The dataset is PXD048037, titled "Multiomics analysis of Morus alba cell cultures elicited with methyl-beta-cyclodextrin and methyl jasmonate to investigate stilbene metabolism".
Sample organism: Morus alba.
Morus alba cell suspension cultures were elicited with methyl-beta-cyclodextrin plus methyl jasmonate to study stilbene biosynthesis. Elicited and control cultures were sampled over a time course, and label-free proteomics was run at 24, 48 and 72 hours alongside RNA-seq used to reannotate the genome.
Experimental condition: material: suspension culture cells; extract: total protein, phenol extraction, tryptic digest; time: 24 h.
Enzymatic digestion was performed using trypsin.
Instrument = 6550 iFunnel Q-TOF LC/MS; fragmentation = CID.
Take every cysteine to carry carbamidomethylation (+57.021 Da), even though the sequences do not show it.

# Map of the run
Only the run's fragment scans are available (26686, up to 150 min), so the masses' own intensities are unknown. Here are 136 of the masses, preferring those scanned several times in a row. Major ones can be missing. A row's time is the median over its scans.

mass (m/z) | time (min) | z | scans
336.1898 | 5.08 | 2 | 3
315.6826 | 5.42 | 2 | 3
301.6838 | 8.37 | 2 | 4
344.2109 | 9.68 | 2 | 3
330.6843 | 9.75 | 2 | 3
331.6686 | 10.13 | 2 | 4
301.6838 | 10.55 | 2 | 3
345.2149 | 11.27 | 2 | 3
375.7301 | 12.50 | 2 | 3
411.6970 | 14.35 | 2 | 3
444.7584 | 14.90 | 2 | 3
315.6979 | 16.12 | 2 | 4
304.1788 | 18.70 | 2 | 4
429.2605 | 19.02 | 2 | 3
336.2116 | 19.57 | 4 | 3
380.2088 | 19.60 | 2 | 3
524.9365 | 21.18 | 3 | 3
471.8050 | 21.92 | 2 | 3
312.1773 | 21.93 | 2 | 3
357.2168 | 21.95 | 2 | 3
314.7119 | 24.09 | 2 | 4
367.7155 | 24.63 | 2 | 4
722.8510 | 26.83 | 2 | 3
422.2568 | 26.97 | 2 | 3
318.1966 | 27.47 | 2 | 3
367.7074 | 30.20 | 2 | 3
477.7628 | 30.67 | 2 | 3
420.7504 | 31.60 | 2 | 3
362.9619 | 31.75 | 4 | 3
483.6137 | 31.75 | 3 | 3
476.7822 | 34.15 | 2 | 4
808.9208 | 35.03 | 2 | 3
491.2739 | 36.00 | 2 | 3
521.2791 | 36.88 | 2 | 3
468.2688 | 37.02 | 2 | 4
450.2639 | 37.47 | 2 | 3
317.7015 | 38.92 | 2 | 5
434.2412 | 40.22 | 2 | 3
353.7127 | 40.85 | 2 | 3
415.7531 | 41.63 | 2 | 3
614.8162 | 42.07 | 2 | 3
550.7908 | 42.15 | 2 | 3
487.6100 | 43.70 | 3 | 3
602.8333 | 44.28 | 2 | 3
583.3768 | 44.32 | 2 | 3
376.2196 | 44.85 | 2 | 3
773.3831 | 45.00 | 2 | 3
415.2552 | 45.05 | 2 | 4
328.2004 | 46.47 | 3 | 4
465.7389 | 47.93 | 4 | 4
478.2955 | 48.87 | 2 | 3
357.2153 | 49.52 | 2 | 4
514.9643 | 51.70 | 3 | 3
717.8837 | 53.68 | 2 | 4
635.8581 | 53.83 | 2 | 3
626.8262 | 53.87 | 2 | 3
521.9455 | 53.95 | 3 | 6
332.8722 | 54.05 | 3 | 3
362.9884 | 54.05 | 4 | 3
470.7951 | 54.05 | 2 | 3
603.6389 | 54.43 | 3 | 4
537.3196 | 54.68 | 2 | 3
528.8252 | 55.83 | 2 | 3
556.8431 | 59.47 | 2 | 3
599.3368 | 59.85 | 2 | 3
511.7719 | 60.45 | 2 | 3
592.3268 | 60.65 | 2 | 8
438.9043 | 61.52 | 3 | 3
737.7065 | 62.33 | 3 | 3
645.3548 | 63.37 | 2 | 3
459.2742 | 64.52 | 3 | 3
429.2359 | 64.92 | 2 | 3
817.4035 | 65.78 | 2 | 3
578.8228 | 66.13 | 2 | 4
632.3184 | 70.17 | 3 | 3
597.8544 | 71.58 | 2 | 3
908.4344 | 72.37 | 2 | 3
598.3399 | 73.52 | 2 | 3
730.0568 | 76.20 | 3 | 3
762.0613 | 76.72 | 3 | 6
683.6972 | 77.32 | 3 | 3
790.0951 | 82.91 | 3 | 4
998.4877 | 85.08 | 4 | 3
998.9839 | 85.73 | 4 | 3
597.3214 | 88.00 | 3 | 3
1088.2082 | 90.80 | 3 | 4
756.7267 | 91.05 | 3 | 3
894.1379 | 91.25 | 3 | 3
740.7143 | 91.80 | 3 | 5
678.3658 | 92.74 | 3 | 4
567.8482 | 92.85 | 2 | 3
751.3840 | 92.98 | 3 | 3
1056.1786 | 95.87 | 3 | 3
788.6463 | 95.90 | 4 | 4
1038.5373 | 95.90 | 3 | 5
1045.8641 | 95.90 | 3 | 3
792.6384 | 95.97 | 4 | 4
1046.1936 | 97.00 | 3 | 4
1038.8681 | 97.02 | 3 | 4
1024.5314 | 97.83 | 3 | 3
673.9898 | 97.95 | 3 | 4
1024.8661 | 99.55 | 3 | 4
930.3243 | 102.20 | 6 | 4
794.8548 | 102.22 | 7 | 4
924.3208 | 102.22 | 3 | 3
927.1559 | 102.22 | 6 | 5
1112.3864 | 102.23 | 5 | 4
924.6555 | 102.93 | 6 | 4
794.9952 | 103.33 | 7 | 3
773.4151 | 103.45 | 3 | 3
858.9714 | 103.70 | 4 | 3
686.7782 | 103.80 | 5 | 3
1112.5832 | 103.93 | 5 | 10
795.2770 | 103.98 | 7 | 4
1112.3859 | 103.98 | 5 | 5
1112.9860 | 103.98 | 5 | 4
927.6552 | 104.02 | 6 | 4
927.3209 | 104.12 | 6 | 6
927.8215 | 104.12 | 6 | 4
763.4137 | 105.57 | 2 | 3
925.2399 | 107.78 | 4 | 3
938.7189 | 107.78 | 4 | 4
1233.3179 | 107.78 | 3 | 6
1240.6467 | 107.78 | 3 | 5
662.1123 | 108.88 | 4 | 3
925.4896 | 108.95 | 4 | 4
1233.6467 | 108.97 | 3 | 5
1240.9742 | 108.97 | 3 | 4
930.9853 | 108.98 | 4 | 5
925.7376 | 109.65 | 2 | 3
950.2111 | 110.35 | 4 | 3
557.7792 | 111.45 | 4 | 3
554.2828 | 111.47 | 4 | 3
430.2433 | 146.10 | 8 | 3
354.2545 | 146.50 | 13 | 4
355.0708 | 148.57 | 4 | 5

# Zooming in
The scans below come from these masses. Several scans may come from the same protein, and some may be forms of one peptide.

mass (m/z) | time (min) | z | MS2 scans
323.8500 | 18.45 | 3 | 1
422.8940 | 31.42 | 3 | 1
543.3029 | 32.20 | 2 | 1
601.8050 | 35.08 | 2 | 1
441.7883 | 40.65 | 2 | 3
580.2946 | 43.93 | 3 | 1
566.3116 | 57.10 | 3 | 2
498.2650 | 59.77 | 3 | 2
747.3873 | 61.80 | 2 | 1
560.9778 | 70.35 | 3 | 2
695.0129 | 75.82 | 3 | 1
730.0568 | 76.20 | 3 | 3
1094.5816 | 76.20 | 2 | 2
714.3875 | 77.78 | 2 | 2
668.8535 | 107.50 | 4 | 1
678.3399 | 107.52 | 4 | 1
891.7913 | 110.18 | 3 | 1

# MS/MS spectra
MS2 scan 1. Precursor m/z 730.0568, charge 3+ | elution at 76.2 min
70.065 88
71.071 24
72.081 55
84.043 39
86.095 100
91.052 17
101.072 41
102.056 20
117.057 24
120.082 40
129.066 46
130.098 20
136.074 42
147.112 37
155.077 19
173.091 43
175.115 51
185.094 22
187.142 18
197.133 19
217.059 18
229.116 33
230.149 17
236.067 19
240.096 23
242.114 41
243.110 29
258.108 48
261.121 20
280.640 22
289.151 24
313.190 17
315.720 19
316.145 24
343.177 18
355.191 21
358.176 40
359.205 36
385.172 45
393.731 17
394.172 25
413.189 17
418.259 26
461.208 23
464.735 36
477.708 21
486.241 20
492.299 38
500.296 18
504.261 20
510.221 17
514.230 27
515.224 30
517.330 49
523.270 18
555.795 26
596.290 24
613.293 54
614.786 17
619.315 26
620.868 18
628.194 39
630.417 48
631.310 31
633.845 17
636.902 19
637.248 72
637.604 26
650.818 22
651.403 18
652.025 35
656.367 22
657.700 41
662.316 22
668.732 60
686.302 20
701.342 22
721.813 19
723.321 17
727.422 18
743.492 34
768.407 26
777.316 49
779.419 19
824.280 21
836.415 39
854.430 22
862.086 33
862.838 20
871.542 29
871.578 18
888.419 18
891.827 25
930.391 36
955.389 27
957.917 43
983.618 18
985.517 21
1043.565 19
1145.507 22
Possible peptides:
1. EAPSFVEQATEQQILVTGIK (0.90)
Source protein: ATP synthase subunit beta (L484_025862, W9R2H6, Morus notabilis)
Peak annotations: 70.07 immonium P | 72.08 immonium V | 84.04 immonium E-H2O | 86.10 immonium L/I | 101.07 immonium Q | 102.06 a1 | 120.08 immonium F | 147.11 y1 | 173.09 a2 | 385.17 b4 | 418.26 y4 | 514.23 b5-H2O | 517.33 y5 | 613.29 b6-H2O | 630.42 y6 | 631.31 b6 | 743.49 y7 | 779.42 y14^2 | 871.58 y8 | 888.42 b8 | 985.52 y18-H2O^2

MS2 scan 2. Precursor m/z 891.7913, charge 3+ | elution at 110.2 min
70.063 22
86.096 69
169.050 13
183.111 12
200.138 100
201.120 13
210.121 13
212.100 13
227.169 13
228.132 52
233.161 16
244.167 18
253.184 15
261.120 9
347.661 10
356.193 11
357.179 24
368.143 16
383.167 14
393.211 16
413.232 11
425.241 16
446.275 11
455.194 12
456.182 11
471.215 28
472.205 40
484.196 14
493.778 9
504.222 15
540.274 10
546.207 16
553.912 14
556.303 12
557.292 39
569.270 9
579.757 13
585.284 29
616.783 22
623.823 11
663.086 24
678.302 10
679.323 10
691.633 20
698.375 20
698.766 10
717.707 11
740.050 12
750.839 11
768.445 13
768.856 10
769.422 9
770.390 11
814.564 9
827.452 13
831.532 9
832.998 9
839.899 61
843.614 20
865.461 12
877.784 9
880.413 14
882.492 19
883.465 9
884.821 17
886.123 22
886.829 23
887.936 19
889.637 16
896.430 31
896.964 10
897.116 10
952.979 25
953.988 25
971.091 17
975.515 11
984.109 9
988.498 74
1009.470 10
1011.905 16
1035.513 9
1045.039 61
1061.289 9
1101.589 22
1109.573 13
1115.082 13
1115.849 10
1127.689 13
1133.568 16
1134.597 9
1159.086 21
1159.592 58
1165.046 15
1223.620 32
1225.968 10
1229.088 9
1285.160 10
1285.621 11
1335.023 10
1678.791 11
Possible peptides:
1. NLQ(deam)DIIAILGMDELSEDDKLTVAR (0.75)
2. something unlisted (0.25)
Source protein: ATP synthase subunit beta (L484_025862, W9R2H6, Morus notabilis), if the peptide is right
Peak annotations: 86.10 immonium L/I | 200.14 a2 | 210.12 b2-H2O | 228.13 b2 | 357.18 b3 | 446.28 y4 | 472.21 b4 | 557.29 a5 | 585.28 b5 | 698.38 b6 | 769.42 b7 | 839.90 y15^2 | 865.46 b8-NH3 | 882.49 b8 | 886.12 prec-NH3^3 | 887.94 y16-NH3^2 | 896.43 y16^2 | 952.98 y17^2 | 988.50 y18^2 | 1045.04 y19^2 | 1101.59 y20^2 | 1133.57 y10 | 1159.09 y21^2 | 1159.59 y21^2 isotope | 1223.62 y22^2 | 1678.79 y15

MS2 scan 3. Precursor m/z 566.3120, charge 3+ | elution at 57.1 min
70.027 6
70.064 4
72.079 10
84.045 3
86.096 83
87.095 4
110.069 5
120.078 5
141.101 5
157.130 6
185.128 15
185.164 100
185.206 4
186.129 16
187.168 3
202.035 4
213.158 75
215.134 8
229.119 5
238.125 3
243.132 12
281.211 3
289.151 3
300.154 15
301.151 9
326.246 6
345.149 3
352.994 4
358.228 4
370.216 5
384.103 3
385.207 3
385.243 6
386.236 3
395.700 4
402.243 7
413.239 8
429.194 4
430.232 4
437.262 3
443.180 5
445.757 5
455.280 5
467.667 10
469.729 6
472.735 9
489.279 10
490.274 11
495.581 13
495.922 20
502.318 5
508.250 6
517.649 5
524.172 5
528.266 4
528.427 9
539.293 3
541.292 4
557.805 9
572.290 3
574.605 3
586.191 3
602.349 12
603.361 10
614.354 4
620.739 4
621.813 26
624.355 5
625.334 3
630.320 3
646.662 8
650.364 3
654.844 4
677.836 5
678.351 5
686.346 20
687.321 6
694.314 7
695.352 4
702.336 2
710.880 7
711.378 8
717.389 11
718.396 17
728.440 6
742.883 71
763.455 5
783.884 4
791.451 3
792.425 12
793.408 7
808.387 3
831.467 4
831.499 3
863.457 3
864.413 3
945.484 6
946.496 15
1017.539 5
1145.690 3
Possible peptides:
1. LVLEVAQHLGESM(ox)VR (0.90)
Source protein: ATP synthase subunit beta (L484_025862, W9R2H6, Morus notabilis)
Peak annotations: 72.08 immonium V | 84.05 immonium E-H2O | 86.10 immonium L/I | 110.07 immonium H | 185.16 a2 | 213.16 b2 | 229.12 EV internal | 243.13 LE internal | 326.25 b3 | 445.76 b8^2 | 455.28 b4 | 472.74 y8^2 | 508.25 y4 | 572.29 y10^2 | 621.81 y11^2 | 630.32 y6-CH4SO | 677.84 y12-NH3^2 | 686.35 y12^2 | 694.31 y6 | 710.88 y13-CH4SO^2 | 711.38 y13-CH4SO^2 isotope | 742.88 y13^2 | 792.43 y14^2
Another precursor seems to contribute: LADLDLSLNR [z=2] - 185.13 b2 | 300.15 b3 | 402.24 y3 | 413.24 b4 | 489.28 y4 | 528.27 b5 | 717.39 y6

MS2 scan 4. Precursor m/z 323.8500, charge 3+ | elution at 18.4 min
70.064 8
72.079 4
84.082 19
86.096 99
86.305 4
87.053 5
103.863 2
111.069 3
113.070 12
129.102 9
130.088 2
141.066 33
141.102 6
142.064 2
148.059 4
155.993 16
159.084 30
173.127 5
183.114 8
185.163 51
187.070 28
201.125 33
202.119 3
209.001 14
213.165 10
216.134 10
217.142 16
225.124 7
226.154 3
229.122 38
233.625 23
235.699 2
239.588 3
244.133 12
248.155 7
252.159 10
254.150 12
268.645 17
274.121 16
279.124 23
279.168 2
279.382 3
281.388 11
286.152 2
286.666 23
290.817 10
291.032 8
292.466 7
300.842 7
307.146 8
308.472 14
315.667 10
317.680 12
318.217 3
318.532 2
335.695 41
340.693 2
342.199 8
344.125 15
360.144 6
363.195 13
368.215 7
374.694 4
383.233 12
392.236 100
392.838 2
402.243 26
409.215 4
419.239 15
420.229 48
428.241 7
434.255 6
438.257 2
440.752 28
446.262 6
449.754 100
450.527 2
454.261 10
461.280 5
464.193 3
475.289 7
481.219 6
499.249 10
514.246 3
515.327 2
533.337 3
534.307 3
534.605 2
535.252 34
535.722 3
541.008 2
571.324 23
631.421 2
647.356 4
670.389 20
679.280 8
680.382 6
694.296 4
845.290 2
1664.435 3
Possible peptides:
1. ADIVHTVSK (0.98)
Source protein: 1-deoxy-D-xylulose-5-phosphate synthase (DXS, A0A1D8KVV2, Morus alba)
Peak annotations: 72.08 immonium V | 84.08 immonium K-NH3 | 86.10 immonium L/I | 129.10 y1-H2O | 130.09 y1-NH3 | 187.07 b2 | 216.13 y2-H2O | 268.65 b5^2 | 335.70 y6^2 | 383.23 y7-H2O^2 | 392.24 y7^2 | 434.26 y4 | 440.75 y8-H2O^2 | 449.75 y8^2 | 571.32 y5 | 670.39 y6

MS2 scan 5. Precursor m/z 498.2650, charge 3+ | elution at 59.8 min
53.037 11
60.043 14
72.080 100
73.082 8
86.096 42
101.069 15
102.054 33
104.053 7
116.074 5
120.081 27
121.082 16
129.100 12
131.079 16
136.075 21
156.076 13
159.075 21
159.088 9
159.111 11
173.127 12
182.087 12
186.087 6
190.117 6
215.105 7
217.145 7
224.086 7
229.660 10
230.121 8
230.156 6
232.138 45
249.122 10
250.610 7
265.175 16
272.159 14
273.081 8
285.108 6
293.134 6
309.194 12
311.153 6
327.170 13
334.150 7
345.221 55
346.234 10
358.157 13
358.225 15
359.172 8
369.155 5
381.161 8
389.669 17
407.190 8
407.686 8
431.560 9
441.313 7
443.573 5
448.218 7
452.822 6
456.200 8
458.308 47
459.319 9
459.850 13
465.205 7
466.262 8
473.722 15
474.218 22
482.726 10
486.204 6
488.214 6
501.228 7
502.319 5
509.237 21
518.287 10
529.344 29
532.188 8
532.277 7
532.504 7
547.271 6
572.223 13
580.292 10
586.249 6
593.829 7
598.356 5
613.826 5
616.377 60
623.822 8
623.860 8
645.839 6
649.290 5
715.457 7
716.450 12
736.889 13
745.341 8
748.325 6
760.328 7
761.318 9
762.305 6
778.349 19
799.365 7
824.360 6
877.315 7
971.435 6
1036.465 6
Possible peptides:
1. FTQANSEVSALLGR (0.99)
Source protein: ATP synthase subunit beta (L484_025862, W9R2H6, Morus notabilis)
Peak annotations: 60.04 immonium S | 72.08 immonium V | 73.08 immonium V isotope | 86.10 immonium L/I | 101.07 immonium Q | 102.05 immonium E | 120.08 immonium F | 131.08 SA-CO internal | 159.08 SA internal | 186.09 AN internal | 229.66 y4^2 | 232.14 y2 | 249.12 b2 | 265.18 y5^2 | 272.16 SAL internal | 345.22 y3 | 358.23 y7^2 | 359.17 b3-H2O | 448.22 b4 | 458.31 y4 | 466.26 y9^2 | 529.34 y5 | 598.36 y6-H2O | 613.83 y12-H2O^2 | 616.38 y6 | 649.29 b6 | 760.33 b7-H2O | 761.32 b7-NH3

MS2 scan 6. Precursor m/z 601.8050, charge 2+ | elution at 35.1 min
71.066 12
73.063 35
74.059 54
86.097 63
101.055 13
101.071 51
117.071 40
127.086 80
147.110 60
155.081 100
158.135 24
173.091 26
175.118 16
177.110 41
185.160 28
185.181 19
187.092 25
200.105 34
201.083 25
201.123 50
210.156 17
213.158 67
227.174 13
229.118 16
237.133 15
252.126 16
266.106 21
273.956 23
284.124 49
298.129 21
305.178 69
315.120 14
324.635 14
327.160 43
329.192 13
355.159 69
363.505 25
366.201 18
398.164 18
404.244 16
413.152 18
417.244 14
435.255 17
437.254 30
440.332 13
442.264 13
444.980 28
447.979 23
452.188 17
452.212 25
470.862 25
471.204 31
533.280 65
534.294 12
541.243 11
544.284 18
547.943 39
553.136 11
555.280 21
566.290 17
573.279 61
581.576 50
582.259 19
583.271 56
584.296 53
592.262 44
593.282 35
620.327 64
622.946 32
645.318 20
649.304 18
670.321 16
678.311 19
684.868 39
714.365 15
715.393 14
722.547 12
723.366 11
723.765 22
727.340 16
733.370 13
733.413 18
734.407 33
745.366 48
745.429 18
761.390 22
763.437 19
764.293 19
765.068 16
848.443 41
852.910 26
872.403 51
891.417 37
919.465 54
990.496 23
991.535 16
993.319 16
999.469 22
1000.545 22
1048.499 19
Possible peptides:
1. GPEADISEVTGK (0.90)
Source protein: Signal recognition particle 9 kDa protein (L484_005758, W9S0N8, Morus notabilis)
Peak annotations: 74.06 immonium T | 86.10 immonium L/I | 127.09 a2 | 155.08 b2 | 284.12 b3 | 305.18 y3 | 355.16 b4 | 404.24 y4 | 573.28 y11^2 | 583.27 b6 | 593.28 prec-NH3^2 | 620.33 y6 | 715.39 y7-H2O | 733.41 y7 | 848.44 y8 | 919.47 y9 | 999.47 b10 | 1048.50 y10

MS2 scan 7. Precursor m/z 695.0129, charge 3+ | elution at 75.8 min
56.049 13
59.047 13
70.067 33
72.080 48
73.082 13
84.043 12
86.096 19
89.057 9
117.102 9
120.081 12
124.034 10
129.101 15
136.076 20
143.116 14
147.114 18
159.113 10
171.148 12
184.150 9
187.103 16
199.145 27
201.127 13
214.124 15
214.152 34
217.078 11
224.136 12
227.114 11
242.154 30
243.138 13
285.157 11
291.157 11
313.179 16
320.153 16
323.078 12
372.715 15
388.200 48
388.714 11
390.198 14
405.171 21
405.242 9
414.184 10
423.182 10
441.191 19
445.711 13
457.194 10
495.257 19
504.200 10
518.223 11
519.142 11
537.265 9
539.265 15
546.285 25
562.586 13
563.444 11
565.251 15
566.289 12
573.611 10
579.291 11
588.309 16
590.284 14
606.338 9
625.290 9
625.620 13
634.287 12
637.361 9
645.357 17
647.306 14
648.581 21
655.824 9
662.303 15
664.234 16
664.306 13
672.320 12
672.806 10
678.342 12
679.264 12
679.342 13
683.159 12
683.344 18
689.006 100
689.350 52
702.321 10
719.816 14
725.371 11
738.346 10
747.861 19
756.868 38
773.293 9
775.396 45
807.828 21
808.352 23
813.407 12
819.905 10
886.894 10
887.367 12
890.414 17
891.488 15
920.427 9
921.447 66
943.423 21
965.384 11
Possible peptides: unidentified

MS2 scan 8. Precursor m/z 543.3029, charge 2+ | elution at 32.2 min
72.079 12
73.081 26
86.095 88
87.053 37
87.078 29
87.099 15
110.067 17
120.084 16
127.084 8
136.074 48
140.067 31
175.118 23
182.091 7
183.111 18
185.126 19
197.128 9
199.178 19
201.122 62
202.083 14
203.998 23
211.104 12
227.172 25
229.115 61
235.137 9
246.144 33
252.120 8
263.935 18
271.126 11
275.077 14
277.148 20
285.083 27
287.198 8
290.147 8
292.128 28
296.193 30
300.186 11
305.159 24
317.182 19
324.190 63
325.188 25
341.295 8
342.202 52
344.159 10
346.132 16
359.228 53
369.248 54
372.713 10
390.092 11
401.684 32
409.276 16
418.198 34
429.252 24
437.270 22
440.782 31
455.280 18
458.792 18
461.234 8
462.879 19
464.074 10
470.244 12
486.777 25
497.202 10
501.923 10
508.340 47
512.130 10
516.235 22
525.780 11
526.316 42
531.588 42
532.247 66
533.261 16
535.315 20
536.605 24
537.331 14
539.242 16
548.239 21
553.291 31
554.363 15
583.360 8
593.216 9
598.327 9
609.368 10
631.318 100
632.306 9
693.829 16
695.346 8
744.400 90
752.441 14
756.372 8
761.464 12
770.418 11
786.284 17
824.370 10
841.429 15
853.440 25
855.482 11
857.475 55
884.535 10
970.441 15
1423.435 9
Possible peptides:
1. EVILVNQDR (0.99)
Source protein: Alpha-galactosidase (L484_011230, W9SAU4, Morus notabilis)
Peak annotations: 72.08 immonium V | 86.10 immonium L/I | 87.10 immonium L/I isotope | 175.12 y1 | 201.12 a2 | 211.10 b2-H2O | 229.12 b2 | 290.15 y2 | 324.19 b3-H2O | 342.20 b3 | 418.20 y3 | 429.25 y7^2 | 437.27 b4-H2O | 455.28 b4 | 532.25 y4 | 554.36 b5 | 631.32 y5 | 744.40 y6 | 857.48 y7

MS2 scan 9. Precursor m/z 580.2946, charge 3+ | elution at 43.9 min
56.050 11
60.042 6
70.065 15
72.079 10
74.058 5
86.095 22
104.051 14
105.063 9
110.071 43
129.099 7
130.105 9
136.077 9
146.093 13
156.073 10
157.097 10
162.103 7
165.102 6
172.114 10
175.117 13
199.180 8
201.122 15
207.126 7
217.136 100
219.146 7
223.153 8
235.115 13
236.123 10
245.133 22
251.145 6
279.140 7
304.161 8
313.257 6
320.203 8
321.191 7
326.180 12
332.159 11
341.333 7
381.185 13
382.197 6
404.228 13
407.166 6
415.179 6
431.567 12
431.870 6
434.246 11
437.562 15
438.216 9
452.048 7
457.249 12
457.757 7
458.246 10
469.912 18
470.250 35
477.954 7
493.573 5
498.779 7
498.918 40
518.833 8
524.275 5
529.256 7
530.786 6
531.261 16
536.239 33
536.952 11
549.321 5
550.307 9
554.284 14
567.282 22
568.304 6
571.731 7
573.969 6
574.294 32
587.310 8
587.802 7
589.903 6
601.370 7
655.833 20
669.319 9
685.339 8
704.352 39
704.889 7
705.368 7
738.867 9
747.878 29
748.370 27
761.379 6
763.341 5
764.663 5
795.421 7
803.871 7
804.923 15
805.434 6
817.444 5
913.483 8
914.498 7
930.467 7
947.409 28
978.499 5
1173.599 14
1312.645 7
Possible peptides:
1. MLSPHILGEGHYGTAR (0.99)
Source protein: ATP synthase subunit beta (L484_025862, W9R2H6, Morus notabilis)
Peak annotations: 70.07 immonium P | 86.10 immonium L/I | 104.05 immonium M | 110.07 immonium H | 136.08 immonium Y | 165.10 y3-H2O^2 | 175.12 y1 | 217.14 a2 | 245.13 b2 | 332.16 b3 | 381.19 y7^2 | 404.23 y4 | 469.91 y13^3 | 498.92 y14^3 | 567.28 y5 | 574.29 prec-H2O^3 | 587.31 y11^2 | 655.83 y12^2 | 704.35 y6 | 738.87 y14-H2O^2 | 747.88 y14^2 | 761.38 y7 | 795.42 y15-H2O^2 | 978.50 b9 | 1173.60 y11

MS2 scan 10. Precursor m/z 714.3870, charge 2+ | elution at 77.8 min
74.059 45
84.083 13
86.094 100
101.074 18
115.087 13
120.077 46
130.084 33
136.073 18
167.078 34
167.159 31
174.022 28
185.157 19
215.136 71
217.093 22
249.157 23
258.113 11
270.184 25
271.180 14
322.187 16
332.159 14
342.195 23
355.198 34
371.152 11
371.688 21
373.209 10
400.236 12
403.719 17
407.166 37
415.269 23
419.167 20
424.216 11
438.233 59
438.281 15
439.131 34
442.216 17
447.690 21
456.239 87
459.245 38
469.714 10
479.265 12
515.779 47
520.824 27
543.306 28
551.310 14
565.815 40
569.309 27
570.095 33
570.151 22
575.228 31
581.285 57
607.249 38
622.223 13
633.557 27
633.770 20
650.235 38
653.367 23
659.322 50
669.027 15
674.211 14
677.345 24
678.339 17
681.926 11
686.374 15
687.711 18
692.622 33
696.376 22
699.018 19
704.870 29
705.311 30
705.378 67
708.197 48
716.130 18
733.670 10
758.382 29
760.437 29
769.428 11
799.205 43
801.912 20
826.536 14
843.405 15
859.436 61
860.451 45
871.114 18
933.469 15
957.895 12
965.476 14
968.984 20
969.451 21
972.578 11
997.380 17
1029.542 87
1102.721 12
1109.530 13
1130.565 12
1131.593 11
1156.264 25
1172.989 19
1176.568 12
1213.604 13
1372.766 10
Possible peptides:
1. (fo)-VGLTGLTVAEHFR (0.50)
2. VGLT(fo)GLTVAEHFR (0.35)
The site of the modification is ambiguous.
Source protein: ATP synthase subunit beta (L484_025862, W9R2H6, Morus notabilis)
Peak annotations for the first candidate: 74.06 immonium T | 86.09 immonium L/I | 167.08 b2-H2O | 270.18 a3 | 322.19 y2 | 373.21 TGLT internal | 438.23 b5-H2O | 442.22 y3-NH3 | 456.24 b5 | 459.25 y3 | 551.31 b6-H2O | 659.32 y5 | 705.38 prec-H2O^2 | 758.38 y6 | 769.43 b8 | 859.44 y7 | 1029.54 y9

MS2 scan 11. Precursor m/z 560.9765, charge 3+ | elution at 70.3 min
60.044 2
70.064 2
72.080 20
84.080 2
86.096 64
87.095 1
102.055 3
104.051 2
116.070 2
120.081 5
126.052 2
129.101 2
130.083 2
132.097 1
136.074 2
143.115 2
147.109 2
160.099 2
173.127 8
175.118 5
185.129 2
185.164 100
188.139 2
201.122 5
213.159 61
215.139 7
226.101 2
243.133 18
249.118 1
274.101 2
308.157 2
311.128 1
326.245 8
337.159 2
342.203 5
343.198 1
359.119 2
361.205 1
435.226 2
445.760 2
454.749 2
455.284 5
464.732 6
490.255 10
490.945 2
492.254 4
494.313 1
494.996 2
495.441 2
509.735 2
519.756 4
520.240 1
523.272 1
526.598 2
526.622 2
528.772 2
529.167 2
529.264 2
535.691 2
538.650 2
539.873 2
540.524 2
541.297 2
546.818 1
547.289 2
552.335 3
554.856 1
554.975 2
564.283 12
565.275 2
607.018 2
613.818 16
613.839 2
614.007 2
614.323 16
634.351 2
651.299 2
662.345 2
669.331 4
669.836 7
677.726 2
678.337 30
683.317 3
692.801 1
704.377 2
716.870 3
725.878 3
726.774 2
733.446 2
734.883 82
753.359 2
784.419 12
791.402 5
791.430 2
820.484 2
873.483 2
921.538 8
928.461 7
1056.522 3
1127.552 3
Compared with scan 3, the neutral mass is about 16.01 Da lighter. Shared peaks include scan 3's b2, b3, b4 and b8^2. Shifted by that mass, divided by the ion's charge: scan 3's y4 to 492.25, y8^2 to 464.73, y10^2 to 564.28, y11^2 to 613.82, y13^2 to 734.88.
Possible peptides:
1. LVLEVAQHLGESMVR (0.99)
Source protein: ATP synthase subunit beta (L484_025862, W9R2H6, Morus notabilis)
Peak annotations: 60.04 immonium S | 72.08 immonium V | 86.10 immonium L/I | 102.06 immonium E | 104.05 immonium M | 175.12 y1 | 185.16 a2 | 213.16 b2 | 215.14 LE-CO internal | 243.13 LE internal | 274.10 GES internal | 326.25 b3 | 337.16 AQH internal | 342.20 VLE internal | 445.76 b8^2 | 455.28 b4 | 464.73 y8^2 | 490.26 y13^3 | 492.25 y4 | 519.76 y9-H2O^2 | 528.77 y9^2 | 554.98 prec-H2O^3 | 564.28 y10^2 | 613.82 y11^2 | 614.32 y11^2 isotope | 669.33 y12-H2O^2 | 669.84 y12-NH3^2 | 678.34 y6 | 704.38 b13^2 | 725.88 y13-H2O^2 | 734.88 y13^2 | 784.42 y14^2 | 791.40 y7 | 873.48 b8-NH3 | 928.46 y8 | 1056.52 y9 | 1127.55 y10

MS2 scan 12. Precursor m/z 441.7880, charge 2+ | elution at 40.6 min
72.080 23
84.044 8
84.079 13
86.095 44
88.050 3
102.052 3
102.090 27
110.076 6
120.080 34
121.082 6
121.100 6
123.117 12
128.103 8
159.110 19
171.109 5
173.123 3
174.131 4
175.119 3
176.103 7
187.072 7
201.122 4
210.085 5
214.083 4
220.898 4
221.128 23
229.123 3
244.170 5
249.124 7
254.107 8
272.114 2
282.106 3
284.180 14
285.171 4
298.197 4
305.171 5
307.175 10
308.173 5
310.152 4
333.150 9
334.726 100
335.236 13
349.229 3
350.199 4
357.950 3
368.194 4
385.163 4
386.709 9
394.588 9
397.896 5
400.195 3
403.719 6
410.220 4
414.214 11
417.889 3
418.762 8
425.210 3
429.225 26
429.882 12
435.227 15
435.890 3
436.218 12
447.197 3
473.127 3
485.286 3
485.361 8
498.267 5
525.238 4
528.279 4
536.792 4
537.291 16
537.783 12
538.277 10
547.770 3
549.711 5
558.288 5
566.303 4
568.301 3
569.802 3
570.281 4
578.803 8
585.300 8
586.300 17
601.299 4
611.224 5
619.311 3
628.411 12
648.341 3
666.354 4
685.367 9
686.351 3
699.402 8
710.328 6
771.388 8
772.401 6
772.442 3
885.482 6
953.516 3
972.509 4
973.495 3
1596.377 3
Possible peptides: no reliable match

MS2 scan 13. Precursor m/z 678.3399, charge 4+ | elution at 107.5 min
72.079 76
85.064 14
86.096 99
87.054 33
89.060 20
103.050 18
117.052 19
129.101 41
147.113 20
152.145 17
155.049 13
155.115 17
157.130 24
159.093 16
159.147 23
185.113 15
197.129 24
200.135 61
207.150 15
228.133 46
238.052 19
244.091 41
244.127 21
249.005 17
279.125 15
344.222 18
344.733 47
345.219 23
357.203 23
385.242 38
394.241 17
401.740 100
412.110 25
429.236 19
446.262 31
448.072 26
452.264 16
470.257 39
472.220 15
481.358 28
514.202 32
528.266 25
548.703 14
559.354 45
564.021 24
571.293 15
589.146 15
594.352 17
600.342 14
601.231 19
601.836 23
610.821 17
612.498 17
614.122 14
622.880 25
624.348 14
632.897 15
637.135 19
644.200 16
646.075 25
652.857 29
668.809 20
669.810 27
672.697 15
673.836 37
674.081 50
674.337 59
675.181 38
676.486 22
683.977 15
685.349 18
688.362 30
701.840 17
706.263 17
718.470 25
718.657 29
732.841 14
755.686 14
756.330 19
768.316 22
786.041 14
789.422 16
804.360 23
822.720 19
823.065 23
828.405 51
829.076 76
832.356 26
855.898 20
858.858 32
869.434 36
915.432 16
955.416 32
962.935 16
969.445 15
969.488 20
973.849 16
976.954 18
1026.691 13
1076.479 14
Possible peptides: no reliable match

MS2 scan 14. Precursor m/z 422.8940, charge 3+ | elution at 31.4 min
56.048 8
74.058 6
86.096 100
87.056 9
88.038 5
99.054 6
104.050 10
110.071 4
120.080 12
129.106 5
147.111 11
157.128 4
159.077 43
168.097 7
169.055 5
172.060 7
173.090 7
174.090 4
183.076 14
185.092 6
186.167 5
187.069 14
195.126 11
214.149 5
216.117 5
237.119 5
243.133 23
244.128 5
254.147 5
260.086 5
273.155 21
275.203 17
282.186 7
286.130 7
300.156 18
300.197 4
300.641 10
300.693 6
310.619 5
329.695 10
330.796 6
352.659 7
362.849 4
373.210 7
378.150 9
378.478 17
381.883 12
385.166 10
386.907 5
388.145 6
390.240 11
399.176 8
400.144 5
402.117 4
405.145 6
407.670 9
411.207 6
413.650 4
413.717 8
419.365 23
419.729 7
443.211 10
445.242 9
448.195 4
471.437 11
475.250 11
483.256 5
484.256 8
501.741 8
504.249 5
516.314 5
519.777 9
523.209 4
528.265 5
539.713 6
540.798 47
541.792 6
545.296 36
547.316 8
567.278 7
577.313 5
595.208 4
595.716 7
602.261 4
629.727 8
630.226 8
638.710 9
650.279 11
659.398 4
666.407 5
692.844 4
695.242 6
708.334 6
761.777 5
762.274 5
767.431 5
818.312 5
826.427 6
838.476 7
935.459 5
Possible peptides:
1. DAIEATYIDKK (0.98)
Source protein: 40S ribosomal protein S11 (L484_008524, W9S011, Morus notabilis)
Peak annotations: 86.10 immonium L/I | 88.04 a1 | 147.11 y1 | 159.08 a2 | 187.07 b2 | 275.20 y2 | 300.16 b3 | 373.21 y3-NH3 | 390.24 y3 | 419.73 y7^2 | 475.25 y8-H2O^2 | 484.26 y8^2 | 540.80 y9^2 | 767.43 y6 | 838.48 y7

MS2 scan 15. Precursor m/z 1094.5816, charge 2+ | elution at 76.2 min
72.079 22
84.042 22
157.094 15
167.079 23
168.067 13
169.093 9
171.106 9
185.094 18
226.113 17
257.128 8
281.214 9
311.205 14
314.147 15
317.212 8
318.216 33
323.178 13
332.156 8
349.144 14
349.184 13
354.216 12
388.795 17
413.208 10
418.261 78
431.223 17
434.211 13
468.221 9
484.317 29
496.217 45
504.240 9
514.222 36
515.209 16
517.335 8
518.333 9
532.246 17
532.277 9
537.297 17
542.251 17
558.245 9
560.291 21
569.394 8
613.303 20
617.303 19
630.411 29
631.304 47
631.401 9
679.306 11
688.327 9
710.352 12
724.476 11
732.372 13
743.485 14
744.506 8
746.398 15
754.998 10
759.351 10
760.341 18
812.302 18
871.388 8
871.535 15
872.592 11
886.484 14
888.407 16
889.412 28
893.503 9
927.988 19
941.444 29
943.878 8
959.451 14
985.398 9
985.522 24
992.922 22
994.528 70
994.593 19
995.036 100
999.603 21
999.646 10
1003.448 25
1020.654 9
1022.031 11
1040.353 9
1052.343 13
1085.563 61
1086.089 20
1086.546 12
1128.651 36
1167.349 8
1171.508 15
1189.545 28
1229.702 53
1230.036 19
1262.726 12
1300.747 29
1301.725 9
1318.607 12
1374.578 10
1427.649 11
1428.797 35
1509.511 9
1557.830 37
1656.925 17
Same neutral mass as scan 1, in a different charge state and at about the same time. The peaks in common include that scan's b6, b8, y4, y5, y6 and y7.
Possible peptides:
1. EAPSFVEQATEQQILVTGIK (0.99)
Source protein: ATP synthase subunit beta (L484_025862, W9R2H6, Morus notabilis)
Peak annotations: 72.08 immonium V | 84.04 immonium E-H2O | 314.15 PSF-H2O internal | 317.21 y3 | 332.16 PSF internal | 418.26 y4 | 431.22 PSFV internal | 504.24 a5 | 514.22 b5-H2O | 517.34 y5 | 532.25 b5 | 613.30 b6-H2O | 630.41 y6 | 631.30 b6 | 688.33 PSFVEQ internal | 743.49 y7 | 760.34 b7 | 871.39 b8-NH3 | 888.41 b8 | 893.50 y16-H2O^2 | 941.44 b9-H2O | 959.45 b9 | 985.52 y18-H2O^2 | 994.53 y18^2 | 995.04 y18^2 isotope | 999.60 y9 | 1085.56 prec-H2O^2 | 1128.65 y10 | 1171.51 b11-H2O | 1189.55 b11 | 1229.70 y11 | 1300.75 y12 | 1427.65 b13-H2O | 1428.80 y13 | 1557.83 y14 | 1656.93 y15

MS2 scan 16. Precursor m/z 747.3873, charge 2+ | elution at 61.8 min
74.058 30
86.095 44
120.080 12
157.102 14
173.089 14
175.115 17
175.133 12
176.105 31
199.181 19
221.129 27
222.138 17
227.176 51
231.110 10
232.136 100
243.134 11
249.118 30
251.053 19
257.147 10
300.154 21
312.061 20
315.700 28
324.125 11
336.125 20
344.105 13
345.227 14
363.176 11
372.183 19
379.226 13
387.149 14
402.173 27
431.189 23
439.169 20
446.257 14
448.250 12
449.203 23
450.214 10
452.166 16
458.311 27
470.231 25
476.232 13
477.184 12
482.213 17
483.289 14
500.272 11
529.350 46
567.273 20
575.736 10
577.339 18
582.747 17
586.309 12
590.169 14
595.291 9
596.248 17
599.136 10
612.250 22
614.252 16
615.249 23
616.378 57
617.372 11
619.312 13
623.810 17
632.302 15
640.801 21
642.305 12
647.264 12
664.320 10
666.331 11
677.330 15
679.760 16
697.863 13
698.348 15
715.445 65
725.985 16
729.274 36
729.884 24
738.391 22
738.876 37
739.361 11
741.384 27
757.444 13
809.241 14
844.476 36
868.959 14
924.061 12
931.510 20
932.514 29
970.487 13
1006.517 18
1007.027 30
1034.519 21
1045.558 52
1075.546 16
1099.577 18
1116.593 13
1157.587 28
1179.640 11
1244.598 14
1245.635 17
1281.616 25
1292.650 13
Relative to scan 5, the neutral mass is about 0.99 Da heavier. Shared peaks include that scan's y2, y3, y4, y5 and y6. Moved by the same mass: that scan's b4 to 449.20.
Possible peptides:
1. FTQ(deam)ANSEVSALLGR (0.98)
Source protein: ATP synthase subunit beta (L484_025862, W9R2H6, Morus notabilis)
Peak annotations: 86.10 immonium L/I | 120.08 immonium F | 221.13 a2 | 231.11 b2-H2O | 232.14 y2 | 345.23 y3 | 431.19 b4-H2O | 449.20 b4 | 458.31 y4 | 529.35 y5 | 616.38 y6 | 715.45 y7 | 738.39 prec-H2O^2 | 738.88 prec-NH3^2 | 844.48 y8 | 931.51 y9 | 1045.56 y10 | 1099.58 y11-NH3 | 1116.59 y11 | 1244.60 b12-H2O | 1245.64 y12

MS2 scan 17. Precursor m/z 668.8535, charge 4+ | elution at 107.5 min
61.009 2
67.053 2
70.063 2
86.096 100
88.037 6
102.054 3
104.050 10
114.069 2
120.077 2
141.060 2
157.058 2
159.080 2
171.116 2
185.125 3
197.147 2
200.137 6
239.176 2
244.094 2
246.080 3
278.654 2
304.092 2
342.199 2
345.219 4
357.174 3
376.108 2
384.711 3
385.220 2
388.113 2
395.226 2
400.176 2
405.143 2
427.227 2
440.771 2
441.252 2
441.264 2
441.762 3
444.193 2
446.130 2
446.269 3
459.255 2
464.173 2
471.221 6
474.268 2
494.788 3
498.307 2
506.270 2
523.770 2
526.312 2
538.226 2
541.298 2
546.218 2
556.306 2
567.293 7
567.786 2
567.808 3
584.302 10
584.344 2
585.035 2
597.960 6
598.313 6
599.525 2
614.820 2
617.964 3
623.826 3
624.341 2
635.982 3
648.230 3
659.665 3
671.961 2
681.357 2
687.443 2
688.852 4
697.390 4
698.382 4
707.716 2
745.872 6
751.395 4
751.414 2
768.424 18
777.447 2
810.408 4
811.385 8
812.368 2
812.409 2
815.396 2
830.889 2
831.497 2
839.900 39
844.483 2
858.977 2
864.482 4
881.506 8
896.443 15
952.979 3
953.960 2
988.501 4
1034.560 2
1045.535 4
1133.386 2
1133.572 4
Possible peptides:
1. NLQDIIAILGMDELSEDDKLTVAR (0.99)
Source protein: ATP synthase subunit beta (L484_025862, W9R2H6, Morus notabilis)
Peak annotations: 86.10 immonium L/I | 102.05 immonium E | 104.05 immonium M | 200.14 a2 | 244.09 QD internal | 342.20 DII internal | 345.22 y3 | 357.17 LQD internal | 446.27 y4 | 459.26 y8^2 | 471.22 b4 | 523.77 y9^2 | 556.31 a5 | 567.29 y10^2 | 584.30 b5 | 597.96 y16^3 | 614.82 y11-H2O^2 | 623.83 y11^2 | 687.44 y6 | 697.39 b6 | 745.87 y13^2 | 751.40 b7-NH3 | 768.42 b7 | 811.39 y14^2 | 830.89 y15-H2O^2 | 839.90 y15^2 | 864.48 b8-NH3 | 881.51 b8 | 896.44 y16^2 | 952.98 y17^2 | 988.50 y18^2 | 1133.57 y10

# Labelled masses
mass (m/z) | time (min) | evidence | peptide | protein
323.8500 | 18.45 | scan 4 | ADIVHTVSK | DXS
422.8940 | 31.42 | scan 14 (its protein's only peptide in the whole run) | DAIEATYIDKK | 40S ribosomal protein S11 (W9S011) (rests on one peptide)
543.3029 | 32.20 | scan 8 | EVILVNQDR | Alpha-galactosidase (W9SAU4)
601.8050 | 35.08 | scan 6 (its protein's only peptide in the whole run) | GPEADISEVTGK | Signal recognition particle 9 kDa protein (W9S0N8) (rests on one peptide)
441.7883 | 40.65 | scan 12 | no label | -
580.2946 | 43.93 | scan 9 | MLSPHILGEGHYGTAR | ATP synthase subunit beta (W9R2H6)
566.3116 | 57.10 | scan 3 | LVLEVAQHLGESM(ox)VR | ATP synthase subunit beta (W9R2H6)
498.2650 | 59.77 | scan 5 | FTQANSEVSALLGR | ATP synthase subunit beta (W9R2H6)
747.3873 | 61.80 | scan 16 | FTQ(deam)ANSEVSALLGR | ATP synthase subunit beta (W9R2H6)
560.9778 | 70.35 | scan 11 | LVLEVAQHLGESMVR | ATP synthase subunit beta (W9R2H6)
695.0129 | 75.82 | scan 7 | no label | -
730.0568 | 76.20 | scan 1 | EAPSFVEQATEQQILVTGIK | ATP synthase subunit beta (W9R2H6)
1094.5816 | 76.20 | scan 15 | EAPSFVEQATEQQILVTGIK | ATP synthase subunit beta (W9R2H6)
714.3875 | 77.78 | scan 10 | (fo)-VGLTGLTVAEHFR (site uncertain) | ATP synthase subunit beta (W9R2H6)
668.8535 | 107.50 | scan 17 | NLQDIIAILGMDELSEDDKLTVAR | ATP synthase subunit beta (W9R2H6)
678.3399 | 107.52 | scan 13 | no label | -
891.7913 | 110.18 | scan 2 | NLQ(deam)DIIAILGMDELSEDDKLTVAR (uncertain) | ATP synthase subunit beta (W9R2H6), if the peptide is right

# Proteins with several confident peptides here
- Scans 1, 3, 5, 9, 10, 11, 15, 16 and 17: 6 peptides of ATP synthase subunit beta (L484_025862, W9R2H6, Morus notabilis). These scans cover residues 119-133, 193-212, 308-320, 337-350, 433-448 and 459-482 of its 555 residues. Scan 2 may belong here too.